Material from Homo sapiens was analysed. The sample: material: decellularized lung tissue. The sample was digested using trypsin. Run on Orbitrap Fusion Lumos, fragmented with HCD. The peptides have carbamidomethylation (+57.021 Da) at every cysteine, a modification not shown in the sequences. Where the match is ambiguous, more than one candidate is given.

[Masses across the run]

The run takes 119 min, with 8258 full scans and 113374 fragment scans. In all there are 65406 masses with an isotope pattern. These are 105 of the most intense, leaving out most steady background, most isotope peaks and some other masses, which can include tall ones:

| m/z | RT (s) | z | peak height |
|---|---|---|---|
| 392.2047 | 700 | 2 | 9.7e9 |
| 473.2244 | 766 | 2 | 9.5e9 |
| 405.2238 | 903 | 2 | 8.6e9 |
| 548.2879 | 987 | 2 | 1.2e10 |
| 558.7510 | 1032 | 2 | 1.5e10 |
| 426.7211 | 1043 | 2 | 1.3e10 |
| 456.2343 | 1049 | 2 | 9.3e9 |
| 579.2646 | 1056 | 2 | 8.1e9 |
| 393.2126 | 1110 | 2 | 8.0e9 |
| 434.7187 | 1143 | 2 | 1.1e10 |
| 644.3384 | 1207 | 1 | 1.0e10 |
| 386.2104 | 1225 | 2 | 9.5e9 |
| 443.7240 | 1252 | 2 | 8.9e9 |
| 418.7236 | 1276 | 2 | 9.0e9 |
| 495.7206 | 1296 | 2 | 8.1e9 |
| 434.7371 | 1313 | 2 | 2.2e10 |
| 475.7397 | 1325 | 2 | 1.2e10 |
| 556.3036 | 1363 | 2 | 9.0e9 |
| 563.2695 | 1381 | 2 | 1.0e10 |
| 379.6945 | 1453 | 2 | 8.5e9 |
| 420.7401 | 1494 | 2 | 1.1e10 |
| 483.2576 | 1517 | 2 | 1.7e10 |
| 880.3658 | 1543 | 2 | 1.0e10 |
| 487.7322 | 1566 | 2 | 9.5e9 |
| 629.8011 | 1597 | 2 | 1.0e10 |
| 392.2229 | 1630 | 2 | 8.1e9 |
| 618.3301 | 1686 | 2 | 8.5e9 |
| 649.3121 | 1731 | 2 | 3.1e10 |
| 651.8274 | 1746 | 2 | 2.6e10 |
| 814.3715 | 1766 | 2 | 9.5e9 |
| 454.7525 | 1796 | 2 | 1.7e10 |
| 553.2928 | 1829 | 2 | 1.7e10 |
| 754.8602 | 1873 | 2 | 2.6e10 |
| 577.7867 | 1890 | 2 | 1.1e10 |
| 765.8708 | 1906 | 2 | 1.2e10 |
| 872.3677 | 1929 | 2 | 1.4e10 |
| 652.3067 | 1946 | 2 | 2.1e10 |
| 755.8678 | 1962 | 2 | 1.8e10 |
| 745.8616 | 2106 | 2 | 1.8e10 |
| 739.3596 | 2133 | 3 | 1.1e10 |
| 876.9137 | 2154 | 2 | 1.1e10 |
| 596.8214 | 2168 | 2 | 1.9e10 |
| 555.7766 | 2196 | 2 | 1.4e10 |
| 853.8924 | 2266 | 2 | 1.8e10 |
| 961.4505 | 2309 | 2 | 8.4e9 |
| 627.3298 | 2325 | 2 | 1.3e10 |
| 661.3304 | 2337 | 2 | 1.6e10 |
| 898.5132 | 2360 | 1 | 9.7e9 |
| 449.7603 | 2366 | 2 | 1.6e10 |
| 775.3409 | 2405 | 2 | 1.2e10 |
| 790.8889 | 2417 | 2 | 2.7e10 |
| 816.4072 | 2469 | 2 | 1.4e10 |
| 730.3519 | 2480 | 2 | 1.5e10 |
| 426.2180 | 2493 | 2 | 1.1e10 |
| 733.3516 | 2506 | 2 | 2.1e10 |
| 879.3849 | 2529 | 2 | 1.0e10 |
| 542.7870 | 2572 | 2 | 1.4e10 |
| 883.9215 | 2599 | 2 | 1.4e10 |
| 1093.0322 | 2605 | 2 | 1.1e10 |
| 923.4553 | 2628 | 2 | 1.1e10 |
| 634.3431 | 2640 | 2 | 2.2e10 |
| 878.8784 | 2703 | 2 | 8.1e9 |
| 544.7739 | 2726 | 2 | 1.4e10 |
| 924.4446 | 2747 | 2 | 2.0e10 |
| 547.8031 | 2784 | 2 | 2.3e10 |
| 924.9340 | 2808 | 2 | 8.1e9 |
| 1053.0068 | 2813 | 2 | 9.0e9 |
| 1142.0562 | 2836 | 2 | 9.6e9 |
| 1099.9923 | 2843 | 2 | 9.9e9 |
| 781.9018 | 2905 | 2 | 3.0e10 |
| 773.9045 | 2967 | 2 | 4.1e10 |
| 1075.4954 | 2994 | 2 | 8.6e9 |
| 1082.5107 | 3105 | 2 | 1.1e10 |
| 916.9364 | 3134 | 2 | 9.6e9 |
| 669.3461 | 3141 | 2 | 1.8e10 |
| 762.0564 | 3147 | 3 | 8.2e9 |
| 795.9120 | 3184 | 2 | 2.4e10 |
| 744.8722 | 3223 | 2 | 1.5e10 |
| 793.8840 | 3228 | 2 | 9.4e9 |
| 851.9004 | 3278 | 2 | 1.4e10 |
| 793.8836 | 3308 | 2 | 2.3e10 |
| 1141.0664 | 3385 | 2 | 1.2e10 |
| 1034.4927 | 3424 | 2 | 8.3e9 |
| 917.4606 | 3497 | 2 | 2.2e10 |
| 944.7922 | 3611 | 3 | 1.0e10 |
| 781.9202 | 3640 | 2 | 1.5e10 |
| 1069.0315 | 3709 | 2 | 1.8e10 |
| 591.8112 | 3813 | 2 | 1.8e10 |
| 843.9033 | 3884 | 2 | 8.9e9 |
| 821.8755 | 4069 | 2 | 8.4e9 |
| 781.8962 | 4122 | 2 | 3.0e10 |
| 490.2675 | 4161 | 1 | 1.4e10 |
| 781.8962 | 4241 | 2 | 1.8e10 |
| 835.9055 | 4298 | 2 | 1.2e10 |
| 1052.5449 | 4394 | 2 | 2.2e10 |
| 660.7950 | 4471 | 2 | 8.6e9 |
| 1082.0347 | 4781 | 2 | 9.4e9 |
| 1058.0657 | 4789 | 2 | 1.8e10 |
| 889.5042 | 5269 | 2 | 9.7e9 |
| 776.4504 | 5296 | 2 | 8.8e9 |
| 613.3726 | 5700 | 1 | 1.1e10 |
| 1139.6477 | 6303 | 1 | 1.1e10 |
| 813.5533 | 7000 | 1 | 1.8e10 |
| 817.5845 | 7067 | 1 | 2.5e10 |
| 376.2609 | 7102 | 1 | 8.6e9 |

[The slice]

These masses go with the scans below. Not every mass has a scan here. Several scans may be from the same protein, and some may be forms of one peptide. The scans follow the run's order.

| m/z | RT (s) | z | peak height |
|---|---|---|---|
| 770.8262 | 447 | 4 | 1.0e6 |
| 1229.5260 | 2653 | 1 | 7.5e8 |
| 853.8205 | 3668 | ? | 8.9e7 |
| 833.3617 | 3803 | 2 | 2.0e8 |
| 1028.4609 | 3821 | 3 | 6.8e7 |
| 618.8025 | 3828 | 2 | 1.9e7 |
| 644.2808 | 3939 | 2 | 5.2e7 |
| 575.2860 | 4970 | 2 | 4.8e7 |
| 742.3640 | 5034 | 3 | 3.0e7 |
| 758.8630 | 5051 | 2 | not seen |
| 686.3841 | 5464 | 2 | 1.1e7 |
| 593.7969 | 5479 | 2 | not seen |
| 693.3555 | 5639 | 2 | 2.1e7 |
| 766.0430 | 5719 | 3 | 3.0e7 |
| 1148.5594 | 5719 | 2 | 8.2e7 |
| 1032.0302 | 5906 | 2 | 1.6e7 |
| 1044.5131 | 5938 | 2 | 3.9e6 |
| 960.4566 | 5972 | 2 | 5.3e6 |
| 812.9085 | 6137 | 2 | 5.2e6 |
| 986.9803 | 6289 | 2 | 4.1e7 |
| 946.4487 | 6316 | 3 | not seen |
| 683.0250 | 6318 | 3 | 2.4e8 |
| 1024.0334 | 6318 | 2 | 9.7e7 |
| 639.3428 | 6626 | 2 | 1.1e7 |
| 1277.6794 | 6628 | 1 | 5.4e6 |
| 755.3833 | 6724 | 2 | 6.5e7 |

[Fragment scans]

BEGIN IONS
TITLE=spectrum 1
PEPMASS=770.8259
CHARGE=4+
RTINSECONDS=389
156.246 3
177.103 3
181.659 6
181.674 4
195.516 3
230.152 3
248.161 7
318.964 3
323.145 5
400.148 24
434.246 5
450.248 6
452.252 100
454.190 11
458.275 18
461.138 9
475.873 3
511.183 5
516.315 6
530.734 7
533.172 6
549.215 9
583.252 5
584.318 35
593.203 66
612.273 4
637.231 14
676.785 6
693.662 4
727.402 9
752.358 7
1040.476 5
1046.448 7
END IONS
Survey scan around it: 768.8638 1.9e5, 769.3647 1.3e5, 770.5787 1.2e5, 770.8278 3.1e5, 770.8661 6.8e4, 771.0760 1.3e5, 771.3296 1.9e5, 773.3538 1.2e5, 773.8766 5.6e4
Possible peptides: unassigned

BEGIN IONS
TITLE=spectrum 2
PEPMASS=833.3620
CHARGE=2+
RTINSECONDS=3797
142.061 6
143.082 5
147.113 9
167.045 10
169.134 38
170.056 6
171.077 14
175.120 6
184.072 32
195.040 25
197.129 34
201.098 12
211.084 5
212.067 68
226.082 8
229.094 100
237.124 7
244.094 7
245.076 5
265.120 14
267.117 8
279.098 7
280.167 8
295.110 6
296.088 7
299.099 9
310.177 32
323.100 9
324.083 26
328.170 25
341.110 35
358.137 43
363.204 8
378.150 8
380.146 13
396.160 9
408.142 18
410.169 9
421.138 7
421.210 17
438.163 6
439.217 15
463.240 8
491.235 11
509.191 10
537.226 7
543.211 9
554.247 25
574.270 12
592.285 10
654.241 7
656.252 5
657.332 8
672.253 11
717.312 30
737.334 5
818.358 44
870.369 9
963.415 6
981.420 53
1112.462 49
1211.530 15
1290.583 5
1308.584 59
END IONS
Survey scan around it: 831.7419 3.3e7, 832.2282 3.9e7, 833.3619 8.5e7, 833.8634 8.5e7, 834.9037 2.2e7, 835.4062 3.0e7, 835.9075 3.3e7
Possible peptides:
#1 NNEPVMYTYDEYK | 99%
Assigned peaks: [(229.094, "b2"), (212.067, "b2-NH3"), (1308.584, "y10"), (981.420, "y7"), (818.358, "y6"), (358.137, "b3"), (169.134, "internal-PV-CO"), (341.110, "b3-NH3"), (197.129, "internal-PV"), (310.177, "y2"), (717.312, "y5"), (328.170, "internal-PVM"), (408.142, "internal-YDE"), (421.210, "y3-H2O"), (439.217, "y3"), (1211.530, "y9"), (265.120, "internal-YT"), (380.146, "internal-TYD"), (201.098, "a2"), (491.235, "internal-PVMY"), (509.191, "internal-TYDE"), (147.113, "y1"), (396.160, "internal-MYT"), (543.211, "internal-YTYD"), (267.117, "internal-MY-CO"), (378.150, "internal-MYT-H2O"), (226.082, "internal-NE-H2O"), (279.098, "internal-YD"), (237.124, "internal-YT-CO"), (244.094, "internal-NE"), (537.226, "b5-NH3"), (295.110, "internal-MY"), (438.163, "b4-NH3"), (963.415, "y7-H2O"), (211.084, "b2-H2O"), (245.076, "internal-DE"), (1290.583, "y10-H2O")]

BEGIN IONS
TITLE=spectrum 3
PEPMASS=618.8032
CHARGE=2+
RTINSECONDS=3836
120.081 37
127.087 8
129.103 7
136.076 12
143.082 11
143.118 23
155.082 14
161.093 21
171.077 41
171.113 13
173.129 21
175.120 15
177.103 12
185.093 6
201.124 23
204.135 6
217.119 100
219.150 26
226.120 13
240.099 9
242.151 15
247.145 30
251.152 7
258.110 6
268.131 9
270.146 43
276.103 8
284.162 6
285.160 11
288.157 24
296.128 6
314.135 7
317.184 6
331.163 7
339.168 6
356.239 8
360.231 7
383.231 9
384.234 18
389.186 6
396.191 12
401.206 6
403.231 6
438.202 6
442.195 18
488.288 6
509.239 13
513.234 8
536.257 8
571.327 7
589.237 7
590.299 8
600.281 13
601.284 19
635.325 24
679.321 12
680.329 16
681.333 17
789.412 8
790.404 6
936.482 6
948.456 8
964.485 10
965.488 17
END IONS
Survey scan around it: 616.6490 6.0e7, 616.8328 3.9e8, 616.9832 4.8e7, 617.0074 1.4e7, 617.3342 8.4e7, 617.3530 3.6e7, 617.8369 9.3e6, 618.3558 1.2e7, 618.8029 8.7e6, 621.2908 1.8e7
Possible peptides:
#1 VFLQM[+15.9949]PSEQAA | 80%
Assigned peaks: [(120.081, "immonium F"), (247.145, "b2"), (219.150, "a2"), (635.325, "b5"), (161.093, "y2"), (143.082, "y2-H2O"), (948.456, "b8"), (571.327, "b5-CH4SO"), (360.231, "b3"), (488.288, "b4")]

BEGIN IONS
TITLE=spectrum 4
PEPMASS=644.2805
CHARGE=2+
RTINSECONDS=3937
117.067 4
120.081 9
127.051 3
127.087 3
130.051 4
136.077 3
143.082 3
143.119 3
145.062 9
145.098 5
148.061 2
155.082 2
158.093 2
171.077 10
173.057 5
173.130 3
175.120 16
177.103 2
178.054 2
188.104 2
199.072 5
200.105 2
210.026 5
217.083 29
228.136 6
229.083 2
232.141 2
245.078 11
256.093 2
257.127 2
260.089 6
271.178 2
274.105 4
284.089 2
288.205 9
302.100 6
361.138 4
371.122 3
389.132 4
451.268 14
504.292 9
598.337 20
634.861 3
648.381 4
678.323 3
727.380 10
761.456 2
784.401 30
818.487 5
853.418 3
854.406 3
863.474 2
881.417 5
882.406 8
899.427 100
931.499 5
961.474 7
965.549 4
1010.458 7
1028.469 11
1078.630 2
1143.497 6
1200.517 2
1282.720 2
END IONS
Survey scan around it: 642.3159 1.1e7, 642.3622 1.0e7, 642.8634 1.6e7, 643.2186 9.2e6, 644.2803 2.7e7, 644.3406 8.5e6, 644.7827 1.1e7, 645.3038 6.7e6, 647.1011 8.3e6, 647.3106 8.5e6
Possible peptides:
#1 SGN[+0.9840]EN[+0.9840]GEFYLR | 99%
Assigned peaks: [(899.427, "y7"), (784.401, "y6"), (217.083, "internal-N[+0.9840]E-CO"), (598.337, "y4"), (175.120, "y1"), (451.268, "y3"), (1028.469, "y8"), (245.078, "internal-N[+0.9840]E"), (727.380, "y5"), (288.205, "y2"), (145.062, "b2"), (120.081, "immonium F"), (882.406, "y7-NH3"), (1010.458, "y8-H2O"), (302.100, "internal-GN[+0.9840]E"), (1143.497, "y9"), (260.089, "b3"), (173.057, "internal-GN[+0.9840]"), (881.417, "y7-H2O"), (117.067, "a2"), (361.138, "a4"), (389.132, "b4"), (371.122, "b4-H2O"), (136.077, "immonium Y"), (127.051, "b2-H2O"), (271.178, "y2-NH3"), (284.089, "internal-GN[+0.9840]E-H2O"), (158.093, "y1-NH3"), (1200.517, "y10")]

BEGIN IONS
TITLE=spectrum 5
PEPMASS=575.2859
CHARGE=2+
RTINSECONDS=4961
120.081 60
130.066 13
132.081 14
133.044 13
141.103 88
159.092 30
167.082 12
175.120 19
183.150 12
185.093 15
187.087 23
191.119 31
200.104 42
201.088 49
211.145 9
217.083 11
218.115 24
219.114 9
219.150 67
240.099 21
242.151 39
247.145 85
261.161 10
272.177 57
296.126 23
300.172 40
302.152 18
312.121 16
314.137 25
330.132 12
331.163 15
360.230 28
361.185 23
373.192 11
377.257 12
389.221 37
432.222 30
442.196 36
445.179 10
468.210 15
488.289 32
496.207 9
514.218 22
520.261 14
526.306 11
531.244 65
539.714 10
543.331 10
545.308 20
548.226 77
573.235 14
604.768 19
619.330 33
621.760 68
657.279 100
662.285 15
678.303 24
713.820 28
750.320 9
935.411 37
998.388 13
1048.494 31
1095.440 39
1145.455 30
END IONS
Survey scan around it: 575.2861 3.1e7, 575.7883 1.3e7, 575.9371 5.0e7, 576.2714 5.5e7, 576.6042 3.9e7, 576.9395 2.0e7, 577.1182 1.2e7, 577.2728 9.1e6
Possible peptides:
#1 VFLQMPSEQA | 99%
Assigned peaks: [(247.145, "b2"), (219.150, "a2"), (531.244, "y5"), (120.081, "immonium F"), (201.088, "y2-NH3"), (200.104, "y2-H2O"), (389.221, "internal-FLQ"), (442.196, "internal-PSEQ"), (619.330, "b5"), (488.289, "b4"), (360.230, "b3"), (314.137, "internal-PSE"), (218.115, "y2"), (296.126, "internal-PSE-H2O"), (514.218, "y5-NH3"), (662.285, "y6"), (520.261, "internal-FLQM"), (330.132, "y3-NH3"), (373.192, "internal-LQM"), (445.179, "internal-MPSE")]

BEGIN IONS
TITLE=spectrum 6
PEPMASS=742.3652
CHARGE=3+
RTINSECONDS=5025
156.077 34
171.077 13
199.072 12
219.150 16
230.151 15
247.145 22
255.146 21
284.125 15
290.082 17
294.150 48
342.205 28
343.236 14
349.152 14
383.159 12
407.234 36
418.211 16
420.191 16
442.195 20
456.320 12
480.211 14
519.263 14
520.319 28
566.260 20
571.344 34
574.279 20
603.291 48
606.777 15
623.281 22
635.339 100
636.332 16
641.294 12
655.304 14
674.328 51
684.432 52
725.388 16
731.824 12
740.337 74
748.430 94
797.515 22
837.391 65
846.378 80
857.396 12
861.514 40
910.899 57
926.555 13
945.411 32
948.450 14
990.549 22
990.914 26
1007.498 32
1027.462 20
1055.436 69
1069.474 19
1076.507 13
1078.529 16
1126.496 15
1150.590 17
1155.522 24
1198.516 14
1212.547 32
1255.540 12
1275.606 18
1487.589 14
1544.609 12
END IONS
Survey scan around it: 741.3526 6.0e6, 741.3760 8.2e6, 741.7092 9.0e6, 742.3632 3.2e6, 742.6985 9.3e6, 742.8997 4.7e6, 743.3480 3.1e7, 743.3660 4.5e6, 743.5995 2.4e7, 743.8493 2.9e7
Possible peptides:
#1 VFLQM[+15.9949]PSEQAAGLYAGQYVH | 75%
#2 VFLQMP[+15.9949]SEQAAGLYAGQYVH | 20%
Positional isomers that this scan does not fully resolve.
Assigned peaks (first sequence): [(837.391, "y7"), (674.328, "y6"), (603.291, "y5"), (156.077, "y1"), (1007.498, "y9"), (247.145, "b2"), (255.146, "y2"), (442.195, "internal-PSEQ"), (1275.606, "b12"), (219.150, "a2"), (418.211, "y3"), (1078.529, "y10"), (420.191, "internal-YAGQ"), (948.450, "b8"), (349.152, "internal-GQY"), (1076.507, "b9")]

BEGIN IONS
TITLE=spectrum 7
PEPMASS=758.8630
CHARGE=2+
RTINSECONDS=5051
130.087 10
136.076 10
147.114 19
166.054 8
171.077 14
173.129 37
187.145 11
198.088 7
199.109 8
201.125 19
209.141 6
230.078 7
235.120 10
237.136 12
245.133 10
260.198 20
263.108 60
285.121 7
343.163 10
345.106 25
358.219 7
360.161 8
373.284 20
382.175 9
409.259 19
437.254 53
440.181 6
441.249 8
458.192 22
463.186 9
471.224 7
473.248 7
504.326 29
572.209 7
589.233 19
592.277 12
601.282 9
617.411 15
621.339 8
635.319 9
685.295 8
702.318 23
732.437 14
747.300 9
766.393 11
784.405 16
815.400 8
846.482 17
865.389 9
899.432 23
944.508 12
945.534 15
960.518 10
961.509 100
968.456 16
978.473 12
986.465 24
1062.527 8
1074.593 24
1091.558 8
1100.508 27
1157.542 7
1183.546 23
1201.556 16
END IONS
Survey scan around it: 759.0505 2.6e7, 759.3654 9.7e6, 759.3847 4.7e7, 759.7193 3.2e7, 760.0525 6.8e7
Possible peptides:
#1 VHSSFSGYLLYPM[+15.9949] | 90%
#2 VHSSFSGYLLYP[+15.9949]M | 10%
Positional isomers that this scan does not fully resolve.
Assigned peaks (first sequence): [(263.108, "y2"), (702.318, "b7"), (237.136, "b2"), (978.473, "b9"), (136.076, "immonium Y"), (865.389, "b8"), (1091.558, "b10"), (199.109, "y2-CH4SO"), (815.400, "y6"), (166.054, "y1"), (209.141, "a2")]

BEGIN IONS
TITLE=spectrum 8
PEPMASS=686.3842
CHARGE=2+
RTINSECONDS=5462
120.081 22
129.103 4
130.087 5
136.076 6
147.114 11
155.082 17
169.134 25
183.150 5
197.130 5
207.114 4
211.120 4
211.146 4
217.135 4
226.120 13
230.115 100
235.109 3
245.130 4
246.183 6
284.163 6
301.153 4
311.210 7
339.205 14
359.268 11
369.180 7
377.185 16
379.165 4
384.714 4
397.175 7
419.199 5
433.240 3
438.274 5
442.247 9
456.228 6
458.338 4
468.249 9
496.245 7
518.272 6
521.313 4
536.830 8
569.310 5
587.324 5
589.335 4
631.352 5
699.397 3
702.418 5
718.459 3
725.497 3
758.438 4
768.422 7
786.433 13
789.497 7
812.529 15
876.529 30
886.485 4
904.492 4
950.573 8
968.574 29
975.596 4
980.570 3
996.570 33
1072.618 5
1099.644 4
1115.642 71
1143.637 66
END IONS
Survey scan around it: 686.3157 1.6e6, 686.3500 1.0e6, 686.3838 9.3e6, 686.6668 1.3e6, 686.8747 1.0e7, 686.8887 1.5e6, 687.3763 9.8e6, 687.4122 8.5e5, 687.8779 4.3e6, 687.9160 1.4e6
Possible peptides:
#1 [-17.0265]-QTSPVSAM[+15.9949]LVLVK | 90%
Assigned peaks: [(876.529, "y8"), (812.529, "y8-CH4SO"), (359.268, "y3"), (147.114, "y1"), (468.249, "a5"), (536.830, "y10 2+"), (369.180, "a4"), (496.245, "b5"), (789.497, "y7"), (397.175, "b4"), (246.183, "y2"), (130.087, "y1-NH3"), (975.596, "y9"), (129.103, "y1-H2O"), (458.338, "y4"), (379.165, "b4-H2O"), (718.459, "y6"), (725.497, "y7-CH4SO")]

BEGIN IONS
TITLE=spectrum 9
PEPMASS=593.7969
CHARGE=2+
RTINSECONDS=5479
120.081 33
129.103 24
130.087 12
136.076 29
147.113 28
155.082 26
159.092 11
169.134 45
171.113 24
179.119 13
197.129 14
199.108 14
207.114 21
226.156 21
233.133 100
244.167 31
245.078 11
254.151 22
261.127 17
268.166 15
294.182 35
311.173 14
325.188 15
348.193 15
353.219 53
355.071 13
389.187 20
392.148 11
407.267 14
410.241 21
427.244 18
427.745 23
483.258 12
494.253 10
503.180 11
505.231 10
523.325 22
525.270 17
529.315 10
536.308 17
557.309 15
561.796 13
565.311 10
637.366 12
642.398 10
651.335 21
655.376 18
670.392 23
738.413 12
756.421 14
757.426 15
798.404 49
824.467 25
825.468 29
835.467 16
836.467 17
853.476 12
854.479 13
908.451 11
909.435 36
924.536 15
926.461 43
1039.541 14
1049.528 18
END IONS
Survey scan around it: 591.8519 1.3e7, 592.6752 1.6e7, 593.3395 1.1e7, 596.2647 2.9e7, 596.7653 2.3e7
Possible peptides:
#1 M[+15.9949]LQFDELFK | 99%
Assigned peaks: [(233.133, "a2"), (798.404, "y6"), (926.461, "y7"), (909.435, "y7-NH3"), (294.182, "y2"), (120.081, "immonium F"), (147.113, "y1"), (129.103, "y1-H2O"), (651.335, "y5"), (389.187, "b3"), (261.127, "b2"), (536.308, "y4"), (325.188, "b3-CH4SO"), (407.267, "y3"), (197.129, "b2-CH4SO"), (1039.541, "y8"), (561.796, "p-CH4SO 2+"), (130.087, "y1-NH3"), (392.148, "internal-FDE"), (908.451, "y7-H2O"), (505.231, "internal-FDEL")]

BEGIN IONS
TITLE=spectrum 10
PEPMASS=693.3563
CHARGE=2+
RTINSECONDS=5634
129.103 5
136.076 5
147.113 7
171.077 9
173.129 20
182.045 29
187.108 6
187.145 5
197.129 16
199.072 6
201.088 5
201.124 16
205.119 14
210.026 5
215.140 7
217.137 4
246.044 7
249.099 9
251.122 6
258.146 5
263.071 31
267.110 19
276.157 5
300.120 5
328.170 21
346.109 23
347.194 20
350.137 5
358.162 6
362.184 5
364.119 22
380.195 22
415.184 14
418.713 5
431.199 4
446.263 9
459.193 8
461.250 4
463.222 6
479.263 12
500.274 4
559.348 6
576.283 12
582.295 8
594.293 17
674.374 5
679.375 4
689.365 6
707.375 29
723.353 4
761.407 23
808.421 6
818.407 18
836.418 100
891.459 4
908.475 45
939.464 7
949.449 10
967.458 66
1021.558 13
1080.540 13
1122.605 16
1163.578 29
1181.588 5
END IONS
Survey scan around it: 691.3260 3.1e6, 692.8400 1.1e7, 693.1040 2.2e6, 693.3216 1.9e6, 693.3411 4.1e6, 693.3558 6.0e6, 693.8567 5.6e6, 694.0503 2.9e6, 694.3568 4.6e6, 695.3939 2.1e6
Possible peptides:
#1 EHIVDLEMLTVS | 99%
Assigned peaks: [(836.418, "b7"), (967.458, "b8"), (1163.578, "b10-H2O"), (707.375, "b6"), (380.195, "b3"), (173.129, "internal-TV-CO"), (267.110, "b2"), (818.407, "b7-H2O"), (594.293, "b5"), (201.124, "internal-TV"), (197.129, "internal-LT-H2O"), (205.119, "y2"), (1080.540, "b9"), (576.283, "b5-H2O"), (479.263, "b4"), (949.449, "b8-H2O"), (249.099, "b2-H2O"), (582.295, "b10-H2O 2+"), (215.140, "internal-LT"), (939.464, "a8"), (358.162, "internal-DLE"), (689.365, "b6-H2O"), (187.108, "y2-H2O"), (808.421, "a7"), (418.713, "b7 2+"), (362.184, "b3-H2O"), (187.145, "internal-LT-CO"), (1181.588, "b10"), (461.250, "b4-H2O")]

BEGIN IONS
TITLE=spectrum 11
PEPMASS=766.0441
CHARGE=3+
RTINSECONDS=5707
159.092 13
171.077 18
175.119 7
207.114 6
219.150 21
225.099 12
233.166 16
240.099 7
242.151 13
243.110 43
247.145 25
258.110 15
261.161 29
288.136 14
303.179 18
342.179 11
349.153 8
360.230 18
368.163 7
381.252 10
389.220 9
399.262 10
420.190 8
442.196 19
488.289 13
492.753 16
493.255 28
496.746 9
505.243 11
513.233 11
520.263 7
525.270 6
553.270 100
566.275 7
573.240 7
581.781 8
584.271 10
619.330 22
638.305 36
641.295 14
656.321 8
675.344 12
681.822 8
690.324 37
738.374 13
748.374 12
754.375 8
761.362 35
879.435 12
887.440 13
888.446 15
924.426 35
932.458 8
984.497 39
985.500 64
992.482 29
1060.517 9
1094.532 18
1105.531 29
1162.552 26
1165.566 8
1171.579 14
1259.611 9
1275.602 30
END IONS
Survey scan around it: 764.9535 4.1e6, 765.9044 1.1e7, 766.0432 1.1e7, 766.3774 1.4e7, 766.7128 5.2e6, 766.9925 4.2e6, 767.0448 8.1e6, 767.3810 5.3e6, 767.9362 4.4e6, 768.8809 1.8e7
Compared with scan 5, this peptide measures about 1146.55 Da heavier. Shared peaks include that scan's b2, b3, b4 and b5.
Possible peptides:
#1 VFLQMPSEQAAGLYAGQYVHS | 99%
Assigned peaks: [(243.110, "y2"), (690.324, "y6"), (761.362, "y7"), (924.426, "y8"), (247.145, "b2"), (619.330, "b5"), (219.150, "a2"), (442.196, "internal-PSEQ"), (360.230, "b3"), (1094.532, "y10"), (488.289, "b4"), (242.151, "internal-AGL"), (225.099, "y2-H2O"), (505.243, "y4"), (513.233, "internal-PSEQA"), (342.179, "y3"), (584.271, "internal-PSEQAA"), (1259.611, "b12"), (389.220, "internal-FLQ"), (1060.517, "b9"), (420.190, "internal-YAGQ"), (1165.566, "y11"), (932.458, "b8"), (349.153, "internal-GQY"), (520.263, "internal-FLQM")]

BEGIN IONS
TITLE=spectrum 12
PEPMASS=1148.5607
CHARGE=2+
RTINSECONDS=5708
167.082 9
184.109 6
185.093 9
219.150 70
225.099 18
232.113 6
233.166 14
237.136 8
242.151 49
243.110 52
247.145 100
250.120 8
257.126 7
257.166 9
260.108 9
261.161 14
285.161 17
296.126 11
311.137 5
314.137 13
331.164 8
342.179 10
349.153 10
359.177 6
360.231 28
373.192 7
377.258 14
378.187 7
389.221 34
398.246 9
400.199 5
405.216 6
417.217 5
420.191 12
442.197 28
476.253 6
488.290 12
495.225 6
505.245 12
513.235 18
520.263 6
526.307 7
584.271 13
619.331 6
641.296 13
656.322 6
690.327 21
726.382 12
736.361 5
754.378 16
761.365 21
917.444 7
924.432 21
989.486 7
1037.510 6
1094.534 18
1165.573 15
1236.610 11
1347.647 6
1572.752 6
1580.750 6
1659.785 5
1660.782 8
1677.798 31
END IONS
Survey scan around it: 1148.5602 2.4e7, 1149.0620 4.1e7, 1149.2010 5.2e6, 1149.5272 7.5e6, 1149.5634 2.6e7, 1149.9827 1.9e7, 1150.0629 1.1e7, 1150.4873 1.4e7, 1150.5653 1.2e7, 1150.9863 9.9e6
Same neutral mass as scan 11, at another charge and at about the same time. Shared peaks include scan 11's y2, y3, y4, y6, y7, y8, y10 and y11.
Possible peptides:
#1 VFLQMPSEQAAGLYAGQYVHS | 99%
Assigned peaks: [(247.145, "b2"), (219.150, "a2"), (243.110, "y2"), (242.151, "internal-LQ"), (389.221, "internal-FLQ"), (1677.798, "y16"), (360.231, "b3"), (442.197, "internal-PSEQ"), (761.365, "y7"), (924.432, "y8"), (690.327, "y6"), (513.235, "internal-PSEQA"), (1094.534, "y10"), (225.099, "y2-H2O"), (1165.573, "y11"), (261.161, "internal-FL"), (233.166, "internal-FL-CO"), (314.137, "internal-PSE"), (584.271, "internal-PSEQAA"), (420.191, "internal-YAGQ"), (505.245, "y4"), (488.290, "b4"), (296.126, "internal-PSE-H2O"), (1236.610, "y12"), (349.153, "internal-GQY"), (342.179, "y3"), (260.108, "internal-QM"), (185.093, "internal-PS"), (167.082, "internal-PS-H2O"), (237.136, "internal-VH"), (1660.782, "y16-NH3"), (257.126, "internal-AGQ"), (373.192, "internal-LQM"), (520.263, "internal-FLQM"), (619.331, "b5"), (232.113, "internal-QM-CO"), (1037.510, "y9"), (1580.750, "y15"), (405.216, "internal-AGLY"), (1347.647, "y13-NH3"), (1659.785, "y16-H2O"), (400.199, "internal-YVH")]

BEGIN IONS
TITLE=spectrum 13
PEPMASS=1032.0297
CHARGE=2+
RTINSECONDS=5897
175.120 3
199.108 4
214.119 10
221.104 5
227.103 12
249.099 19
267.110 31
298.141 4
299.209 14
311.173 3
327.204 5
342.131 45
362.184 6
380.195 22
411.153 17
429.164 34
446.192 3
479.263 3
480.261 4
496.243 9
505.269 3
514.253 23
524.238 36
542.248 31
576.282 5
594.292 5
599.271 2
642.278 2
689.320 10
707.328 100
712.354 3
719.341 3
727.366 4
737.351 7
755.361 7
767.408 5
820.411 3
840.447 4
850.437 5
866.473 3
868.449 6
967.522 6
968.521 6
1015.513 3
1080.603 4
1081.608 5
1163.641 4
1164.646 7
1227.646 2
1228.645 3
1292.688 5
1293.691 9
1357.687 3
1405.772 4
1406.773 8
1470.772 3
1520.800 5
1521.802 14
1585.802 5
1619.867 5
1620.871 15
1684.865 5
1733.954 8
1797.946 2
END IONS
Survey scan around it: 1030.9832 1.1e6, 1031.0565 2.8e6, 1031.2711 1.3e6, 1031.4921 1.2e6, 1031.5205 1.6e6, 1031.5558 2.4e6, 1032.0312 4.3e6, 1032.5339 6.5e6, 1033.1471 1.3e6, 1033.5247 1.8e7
Against scan 10, the neutral mass is about 677.35 Da heavier. Shared peaks include that scan's b2, b3, b4 and b5.
Possible peptides:
#1 EHIVDLEM[+15.9949]LTVSSIGTFR | 99%
Assigned peaks: [(267.110, "b2"), (380.195, "b3"), (249.099, "b2-H2O"), (968.521, "y9 iso1"), (362.184, "b3-H2O"), (967.522, "y9"), (594.292, "b5"), (1520.800, "y14-CH4SO"), (767.408, "y7"), (1292.688, "y12-CH4SO"), (576.282, "b5-H2O"), (1619.867, "y15-CH4SO"), (1081.608, "y10 iso1"), (1163.641, "y11-CH4SO"), (1405.772, "y13-CH4SO"), (480.261, "y4"), (1080.603, "y10"), (175.120, "y1"), (1228.645, "y11 iso1"), (866.473, "y8"), (479.263, "b4"), (1227.646, "y11")]

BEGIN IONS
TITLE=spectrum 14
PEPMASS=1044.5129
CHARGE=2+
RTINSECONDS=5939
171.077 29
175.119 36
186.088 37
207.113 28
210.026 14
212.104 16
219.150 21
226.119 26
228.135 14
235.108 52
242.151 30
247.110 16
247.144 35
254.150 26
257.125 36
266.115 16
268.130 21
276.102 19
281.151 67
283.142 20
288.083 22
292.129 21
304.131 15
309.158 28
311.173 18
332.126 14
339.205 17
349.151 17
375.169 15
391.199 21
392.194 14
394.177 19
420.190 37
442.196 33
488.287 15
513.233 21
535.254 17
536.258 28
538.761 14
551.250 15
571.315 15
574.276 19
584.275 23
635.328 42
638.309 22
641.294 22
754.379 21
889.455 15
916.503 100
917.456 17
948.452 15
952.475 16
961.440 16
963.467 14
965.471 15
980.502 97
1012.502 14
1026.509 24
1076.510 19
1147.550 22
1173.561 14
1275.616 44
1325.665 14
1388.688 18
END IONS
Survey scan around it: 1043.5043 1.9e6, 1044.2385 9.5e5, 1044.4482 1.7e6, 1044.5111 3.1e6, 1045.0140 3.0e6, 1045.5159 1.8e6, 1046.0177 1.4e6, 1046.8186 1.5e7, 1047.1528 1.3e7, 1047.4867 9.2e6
Possible peptides:
#1 VFLQM[+15.9949]PSEQAAGLYAGQYV | 98%
Assigned peaks: [(281.151, "y2"), (1275.616, "b12"), (635.328, "b5"), (247.144, "b2"), (1147.550, "b10"), (391.199, "y3-H2O"), (219.150, "a2"), (1076.510, "b9"), (1388.688, "b13"), (488.287, "b4"), (948.452, "b8"), (1012.502, "y10")]

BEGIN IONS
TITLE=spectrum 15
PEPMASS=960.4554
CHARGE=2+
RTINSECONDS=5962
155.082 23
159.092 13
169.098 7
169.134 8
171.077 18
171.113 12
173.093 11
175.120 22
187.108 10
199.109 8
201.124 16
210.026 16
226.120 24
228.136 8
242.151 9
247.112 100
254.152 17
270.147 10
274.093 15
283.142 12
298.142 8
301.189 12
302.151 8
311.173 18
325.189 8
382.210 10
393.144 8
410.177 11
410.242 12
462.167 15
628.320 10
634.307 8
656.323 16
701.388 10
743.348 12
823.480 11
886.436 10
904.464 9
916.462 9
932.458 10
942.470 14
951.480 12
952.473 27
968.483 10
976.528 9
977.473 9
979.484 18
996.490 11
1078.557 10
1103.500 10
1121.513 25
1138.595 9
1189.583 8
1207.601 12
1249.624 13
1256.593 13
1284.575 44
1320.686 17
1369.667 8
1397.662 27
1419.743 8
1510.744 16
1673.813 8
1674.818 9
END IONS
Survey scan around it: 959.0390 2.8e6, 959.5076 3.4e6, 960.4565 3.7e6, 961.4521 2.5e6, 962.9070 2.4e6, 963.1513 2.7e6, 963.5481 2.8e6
Possible peptides:
#1 AGQYVHSSFSGYLLYPM | 90%
Assigned peaks: [(247.112, "y2"), (1284.575, "b12"), (1397.662, "b13"), (1121.513, "b11"), (656.323, "b6"), (1510.744, "b14"), (743.348, "b7"), (410.177, "y3"), (1103.500, "b11-H2O"), (1674.818, "b15 iso1"), (1673.813, "b15"), (1369.667, "a13")]

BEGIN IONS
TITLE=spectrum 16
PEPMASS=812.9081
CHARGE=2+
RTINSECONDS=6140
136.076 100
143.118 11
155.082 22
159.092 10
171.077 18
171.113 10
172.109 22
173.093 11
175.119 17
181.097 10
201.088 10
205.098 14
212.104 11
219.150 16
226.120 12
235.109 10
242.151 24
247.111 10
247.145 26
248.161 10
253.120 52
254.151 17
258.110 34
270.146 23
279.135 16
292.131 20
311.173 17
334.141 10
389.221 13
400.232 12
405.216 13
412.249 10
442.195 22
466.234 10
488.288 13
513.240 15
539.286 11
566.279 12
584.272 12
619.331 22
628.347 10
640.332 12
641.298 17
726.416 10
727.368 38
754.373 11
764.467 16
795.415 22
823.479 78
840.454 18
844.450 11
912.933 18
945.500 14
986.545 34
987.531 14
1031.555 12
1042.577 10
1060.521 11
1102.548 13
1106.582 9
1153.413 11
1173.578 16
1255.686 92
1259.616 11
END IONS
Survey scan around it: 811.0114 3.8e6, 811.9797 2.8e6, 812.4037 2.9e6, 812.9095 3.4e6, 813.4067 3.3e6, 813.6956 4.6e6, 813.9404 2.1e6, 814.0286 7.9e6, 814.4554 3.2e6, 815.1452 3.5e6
Against scan 5, this peptide measures about 475.24 Da heavier. Shared peaks include that scan's b2, b4 and b5.
Possible peptides:
#1 VFLQMPSEQAAGLYA | 90%
Assigned peaks: [(136.076, "immonium Y"), (253.120, "y2"), (247.145, "b2"), (242.151, "internal-AGL"), (442.195, "internal-PSEQ"), (619.331, "b5"), (219.150, "a2"), (389.221, "internal-FLQ"), (405.216, "y4-H2O"), (488.288, "b4"), (584.272, "internal-PSEQAA"), (1060.521, "b9"), (1259.616, "b12"), (235.109, "y2-H2O")]

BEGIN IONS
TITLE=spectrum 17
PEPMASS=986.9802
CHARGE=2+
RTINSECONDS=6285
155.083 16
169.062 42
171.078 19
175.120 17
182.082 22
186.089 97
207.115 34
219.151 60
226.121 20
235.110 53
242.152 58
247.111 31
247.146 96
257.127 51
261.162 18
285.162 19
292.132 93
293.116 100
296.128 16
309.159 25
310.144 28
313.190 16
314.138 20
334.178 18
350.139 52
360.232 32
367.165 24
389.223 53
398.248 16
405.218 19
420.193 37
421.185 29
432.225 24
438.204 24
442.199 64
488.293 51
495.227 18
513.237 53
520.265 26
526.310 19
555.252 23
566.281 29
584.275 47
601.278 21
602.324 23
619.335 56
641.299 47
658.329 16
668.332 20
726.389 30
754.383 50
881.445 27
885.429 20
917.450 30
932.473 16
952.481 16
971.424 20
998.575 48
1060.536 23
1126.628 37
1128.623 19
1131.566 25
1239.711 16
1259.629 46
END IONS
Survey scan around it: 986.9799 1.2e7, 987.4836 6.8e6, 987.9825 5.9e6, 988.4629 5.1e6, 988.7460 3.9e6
Against scan 12, the neutral mass is about 323.16 Da lighter. The peaks in common include that scan's b2, b3, b4 and b5. Moved by the same mass: scan 12's y4 to 182.082 (y1 here), y6 to 367.165 (y3 here), y7 to 438.204 (y4 here).
Possible peptides:
#1 VFLQMPSEQAAGLYAGQY | 99%
Assigned peaks: [(293.116, "y2-NH3"), (247.146, "b2"), (292.132, "y2-H2O"), (442.199, "internal-PSEQ"), (219.151, "a2"), (242.152, "internal-AGL"), (619.335, "b5"), (389.223, "internal-FLQ"), (513.237, "internal-PSEQA"), (350.139, "y3-NH3"), (257.127, "internal-AGQ"), (488.293, "b4"), (584.275, "internal-PSEQAA"), (1259.629, "b12"), (420.193, "y4-H2O"), (360.232, "b3"), (310.144, "y2"), (520.265, "internal-FLQM"), (1131.566, "b10"), (438.204, "y4"), (367.165, "y3"), (1060.536, "b9"), (182.082, "y1"), (314.138, "internal-PSE"), (405.218, "internal-AGLY"), (334.178, "internal-GLY"), (932.473, "b8"), (313.190, "internal-AAGL"), (296.128, "internal-PSE-H2O")]

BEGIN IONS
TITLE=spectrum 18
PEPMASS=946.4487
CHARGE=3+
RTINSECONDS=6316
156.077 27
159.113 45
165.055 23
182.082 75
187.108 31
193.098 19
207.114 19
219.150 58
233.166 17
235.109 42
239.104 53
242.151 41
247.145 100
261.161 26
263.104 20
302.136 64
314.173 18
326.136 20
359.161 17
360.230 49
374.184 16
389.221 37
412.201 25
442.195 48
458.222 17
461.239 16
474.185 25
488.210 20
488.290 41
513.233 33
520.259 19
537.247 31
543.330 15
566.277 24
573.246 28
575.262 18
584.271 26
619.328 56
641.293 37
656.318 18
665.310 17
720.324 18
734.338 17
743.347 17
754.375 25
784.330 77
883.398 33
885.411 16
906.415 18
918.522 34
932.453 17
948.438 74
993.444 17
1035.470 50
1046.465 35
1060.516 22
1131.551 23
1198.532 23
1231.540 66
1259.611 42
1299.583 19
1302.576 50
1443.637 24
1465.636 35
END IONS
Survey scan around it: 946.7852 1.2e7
Against scan 11, the neutral mass is about 541.21 Da heavier. Shared peaks include that scan's b2, b3, b4, b5, b8, b9 and b12. Moved by the same mass: that scan's y2 to 784.330 (y7 here), y3 to 883.398 (y8 here), y4 to 1046.465 (y9 here), y6 to 1231.540 (y11 here), y7 to 1302.576 (y12 here).
Possible peptides:
#1 VFLQMPSEQAAGLYAGQYVHSSFSGY | 99%
Assigned peaks: [(247.145, "b2"), (784.330, "y7"), (182.082, "y1"), (1231.540, "y11"), (219.150, "a2"), (619.328, "b5"), (239.104, "y2"), (1302.576, "y12"), (360.230, "b3"), (442.195, "internal-PSEQ"), (235.109, "internal-YA"), (1259.611, "b12"), (488.290, "b4"), (242.151, "internal-LQ"), (389.221, "internal-FLQ"), (1046.465, "y9"), (1465.636, "y13"), (883.398, "y8"), (513.233, "internal-PSEQA"), (584.271, "internal-PSEQAA"), (261.161, "internal-FL"), (1131.551, "b10"), (1060.516, "b9"), (326.136, "y3"), (207.114, "internal-YA-CO"), (520.259, "internal-FLQM"), (932.453, "b8"), (233.166, "internal-FL-CO")]

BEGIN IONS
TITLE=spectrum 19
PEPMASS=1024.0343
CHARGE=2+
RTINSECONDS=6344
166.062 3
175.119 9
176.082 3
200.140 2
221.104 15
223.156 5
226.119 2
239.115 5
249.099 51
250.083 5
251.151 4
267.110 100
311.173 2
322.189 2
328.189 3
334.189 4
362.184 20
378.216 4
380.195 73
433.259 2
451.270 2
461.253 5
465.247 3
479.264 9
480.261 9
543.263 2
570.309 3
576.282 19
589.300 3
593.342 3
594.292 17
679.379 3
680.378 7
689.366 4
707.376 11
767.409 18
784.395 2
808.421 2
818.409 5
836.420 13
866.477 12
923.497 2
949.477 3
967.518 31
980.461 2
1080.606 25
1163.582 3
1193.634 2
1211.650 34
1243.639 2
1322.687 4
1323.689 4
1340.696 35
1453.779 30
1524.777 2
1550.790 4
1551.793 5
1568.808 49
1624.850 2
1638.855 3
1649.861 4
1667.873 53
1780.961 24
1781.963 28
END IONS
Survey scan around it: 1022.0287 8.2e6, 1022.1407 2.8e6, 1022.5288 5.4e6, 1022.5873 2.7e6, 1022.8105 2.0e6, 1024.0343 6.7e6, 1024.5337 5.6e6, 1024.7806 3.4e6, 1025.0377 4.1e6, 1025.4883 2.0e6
Against scan 13, the neutral mass is about 15.99 Da lighter. Recurring here: that scan's b4, b5, y1, y4, y7, y8, y9 and y10. Moved by the same mass: scan 13's y11 to 1211.650.
Possible peptides:
#1 EHIVDLEMLTVSSIGTFR | 99%
Assigned peaks: [(267.110, "b2"), (380.195, "b3"), (1667.873, "y15"), (249.099, "b2-H2O"), (1568.808, "y14"), (1340.696, "y12"), (1211.650, "y11"), (967.518, "y9"), (1453.779, "y13"), (1781.963, "y16 iso1"), (1080.606, "y10"), (1780.961, "y16"), (362.184, "b3-H2O"), (576.282, "b5-H2O"), (767.409, "y7"), (594.292, "b5"), (836.420, "b7"), (866.477, "y8"), (707.376, "b6"), (175.119, "y1"), (479.264, "b4"), (480.261, "y4"), (680.378, "y6"), (818.409, "b7-H2O"), (461.253, "b4-H2O"), (223.156, "internal-HI-CO"), (239.115, "a2"), (1551.793, "y14-NH3"), (1323.689, "y12-H2O iso1"), (251.151, "internal-HI"), (1322.687, "y12-H2O"), (689.366, "b6-H2O"), (1550.790, "y14-H2O"), (1649.861, "y15-H2O"), (593.342, "y5"), (465.247, "internal-HIVD"), (328.189, "internal-IVD"), (679.379, "a6"), (1163.582, "b10-H2O"), (322.189, "y2"), (451.270, "a4"), (1193.634, "y11-H2O"), (808.421, "a7")]

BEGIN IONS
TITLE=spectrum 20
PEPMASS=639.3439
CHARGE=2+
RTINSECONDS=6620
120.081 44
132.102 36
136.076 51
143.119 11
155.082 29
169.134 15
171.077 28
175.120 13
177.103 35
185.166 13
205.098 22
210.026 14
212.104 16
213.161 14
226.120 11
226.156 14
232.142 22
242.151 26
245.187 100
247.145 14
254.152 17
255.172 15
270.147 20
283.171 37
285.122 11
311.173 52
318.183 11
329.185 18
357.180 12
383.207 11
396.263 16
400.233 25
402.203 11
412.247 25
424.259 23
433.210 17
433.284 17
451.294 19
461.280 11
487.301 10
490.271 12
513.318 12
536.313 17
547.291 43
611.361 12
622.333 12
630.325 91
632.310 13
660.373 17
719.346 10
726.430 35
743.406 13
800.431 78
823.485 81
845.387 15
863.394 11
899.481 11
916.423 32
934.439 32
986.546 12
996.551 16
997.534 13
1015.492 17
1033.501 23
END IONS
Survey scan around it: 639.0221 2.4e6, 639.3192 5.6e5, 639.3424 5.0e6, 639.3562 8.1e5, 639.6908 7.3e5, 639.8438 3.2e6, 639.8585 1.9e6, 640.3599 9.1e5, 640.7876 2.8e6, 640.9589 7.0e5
Possible peptides:
#1 GFLDQASGSAVLL | 99%
Assigned peaks: [(245.187, "y2"), (120.081, "immonium F"), (132.102, "y1"), (177.103, "a2"), (934.439, "b10"), (916.423, "b10-H2O"), (1033.501, "b11"), (205.098, "b2"), (433.210, "b4"), (1015.492, "b11-H2O"), (845.387, "b9-H2O"), (632.310, "b6"), (357.180, "internal-LDQ"), (318.183, "b3"), (863.394, "b9"), (719.346, "b7")]

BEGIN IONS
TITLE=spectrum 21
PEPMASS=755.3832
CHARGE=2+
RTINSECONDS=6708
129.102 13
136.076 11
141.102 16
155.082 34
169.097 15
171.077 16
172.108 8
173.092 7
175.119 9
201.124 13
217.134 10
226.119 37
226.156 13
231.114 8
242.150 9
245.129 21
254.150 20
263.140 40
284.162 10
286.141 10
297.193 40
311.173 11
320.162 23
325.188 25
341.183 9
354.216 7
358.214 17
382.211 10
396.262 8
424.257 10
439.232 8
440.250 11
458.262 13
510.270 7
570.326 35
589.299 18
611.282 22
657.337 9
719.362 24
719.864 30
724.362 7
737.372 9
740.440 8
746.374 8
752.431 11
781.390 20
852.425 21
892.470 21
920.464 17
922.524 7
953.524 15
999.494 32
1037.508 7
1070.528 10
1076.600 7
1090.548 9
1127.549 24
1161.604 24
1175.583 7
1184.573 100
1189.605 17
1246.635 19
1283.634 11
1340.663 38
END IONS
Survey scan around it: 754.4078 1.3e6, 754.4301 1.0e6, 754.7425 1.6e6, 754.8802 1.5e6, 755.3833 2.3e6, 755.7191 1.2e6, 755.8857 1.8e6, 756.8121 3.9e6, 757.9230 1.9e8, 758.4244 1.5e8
Possible peptides:
#1 APAAAQFQGPFFKE as its M+1 isotope | 99%
Assigned peaks: [(1340.663, "y12"), (999.494, "y8"), (719.864, "y13 2+ iso1"), (1127.549, "y9"), (719.362, "y13 2+"), (852.425, "y7"), (141.102, "a2"), (169.097, "b2"), (311.173, "b4"), (382.211, "b5"), (657.337, "b7"), (439.232, "internal-PAAAQ"), (746.374, "p-NH3 2+"), (354.216, "a5"), (510.270, "b6"), (724.362, "y6")]

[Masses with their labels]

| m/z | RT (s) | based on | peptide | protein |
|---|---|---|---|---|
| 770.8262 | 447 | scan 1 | unassigned | - |
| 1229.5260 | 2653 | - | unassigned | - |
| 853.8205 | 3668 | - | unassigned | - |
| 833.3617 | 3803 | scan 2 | NNEPVMYTYDEYK | COL8A1 |
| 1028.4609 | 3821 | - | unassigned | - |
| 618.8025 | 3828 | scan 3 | VFLQM[+15.9949]PSEQAA (uncertain) | COL8A1, if the peptide is right |
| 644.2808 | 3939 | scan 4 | SGN[+0.9840]EN[+0.9840]GEFYLR | EFEMP1 |
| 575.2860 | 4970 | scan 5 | VFLQMPSEQA | COL8A1 |
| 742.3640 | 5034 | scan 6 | VFLQM[+15.9949]PSEQAAGLYAGQYVH (site uncertain) | COL8A1 |
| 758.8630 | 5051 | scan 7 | VHSSFSGYLLYPM[+15.9949] (site uncertain) | COL8A1 |
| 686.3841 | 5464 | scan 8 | [-17.0265]-QTSPVSAM[+15.9949]LVLVK | EFEMP1 |
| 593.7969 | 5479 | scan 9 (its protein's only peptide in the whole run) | M[+15.9949]LQFDELFK | ST6GALNAC5 (rests on one peptide) |
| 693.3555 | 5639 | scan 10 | EHIVDLEMLTVS | EFEMP1 |
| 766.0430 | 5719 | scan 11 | VFLQMPSEQAAGLYAGQYVHS | COL8A1 |
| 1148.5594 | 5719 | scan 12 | VFLQMPSEQAAGLYAGQYVHS | COL8A1 |
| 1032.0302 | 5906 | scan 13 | EHIVDLEM[+15.9949]LTVSSIGTFR | EFEMP1 |
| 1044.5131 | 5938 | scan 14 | VFLQM[+15.9949]PSEQAAGLYAGQYV | COL8A1 |
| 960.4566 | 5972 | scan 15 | AGQYVHSSFSGYLLYPM | COL8A1 |
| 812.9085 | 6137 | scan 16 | VFLQMPSEQAAGLYA | COL8A1 |
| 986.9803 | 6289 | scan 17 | VFLQMPSEQAAGLYAGQY | COL8A1 |
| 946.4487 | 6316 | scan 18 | VFLQMPSEQAAGLYAGQYVHSSFSGY | COL8A1 |
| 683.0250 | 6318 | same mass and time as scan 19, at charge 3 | EHIVDLEMLTVSSIGTFR | EFEMP1 |
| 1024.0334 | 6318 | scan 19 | EHIVDLEMLTVSSIGTFR | EFEMP1 |
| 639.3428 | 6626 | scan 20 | GFLDQASGSAVLL | COL8A1 |
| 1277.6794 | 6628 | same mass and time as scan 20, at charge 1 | GFLDQASGSAVLL | COL8A1 |
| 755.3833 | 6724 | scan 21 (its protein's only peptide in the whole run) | APAAAQFQGPFFKE as its M+1 isotope | PRDM2 (rests on one peptide) |

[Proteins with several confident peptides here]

- Scans 2, 5, 6, 7, 11, 12, 14, 15, 16, 17, 18 and 20: 11 peptides of Collagen alpha-1(VIII) chain (COL8A1, P27658). These scans cover residues 681-693, 695-707 and 714-744 of its 744 residues. Scan 3 may belong here too.
- Scans 4, 8, 10, 13 and 19: 4 peptides of EGF-containing fibulin-like extracellular matrix protein 1 (EFEMP1, Q12805). These scans cover residues 430-453 and 460-477 of its 493 residues.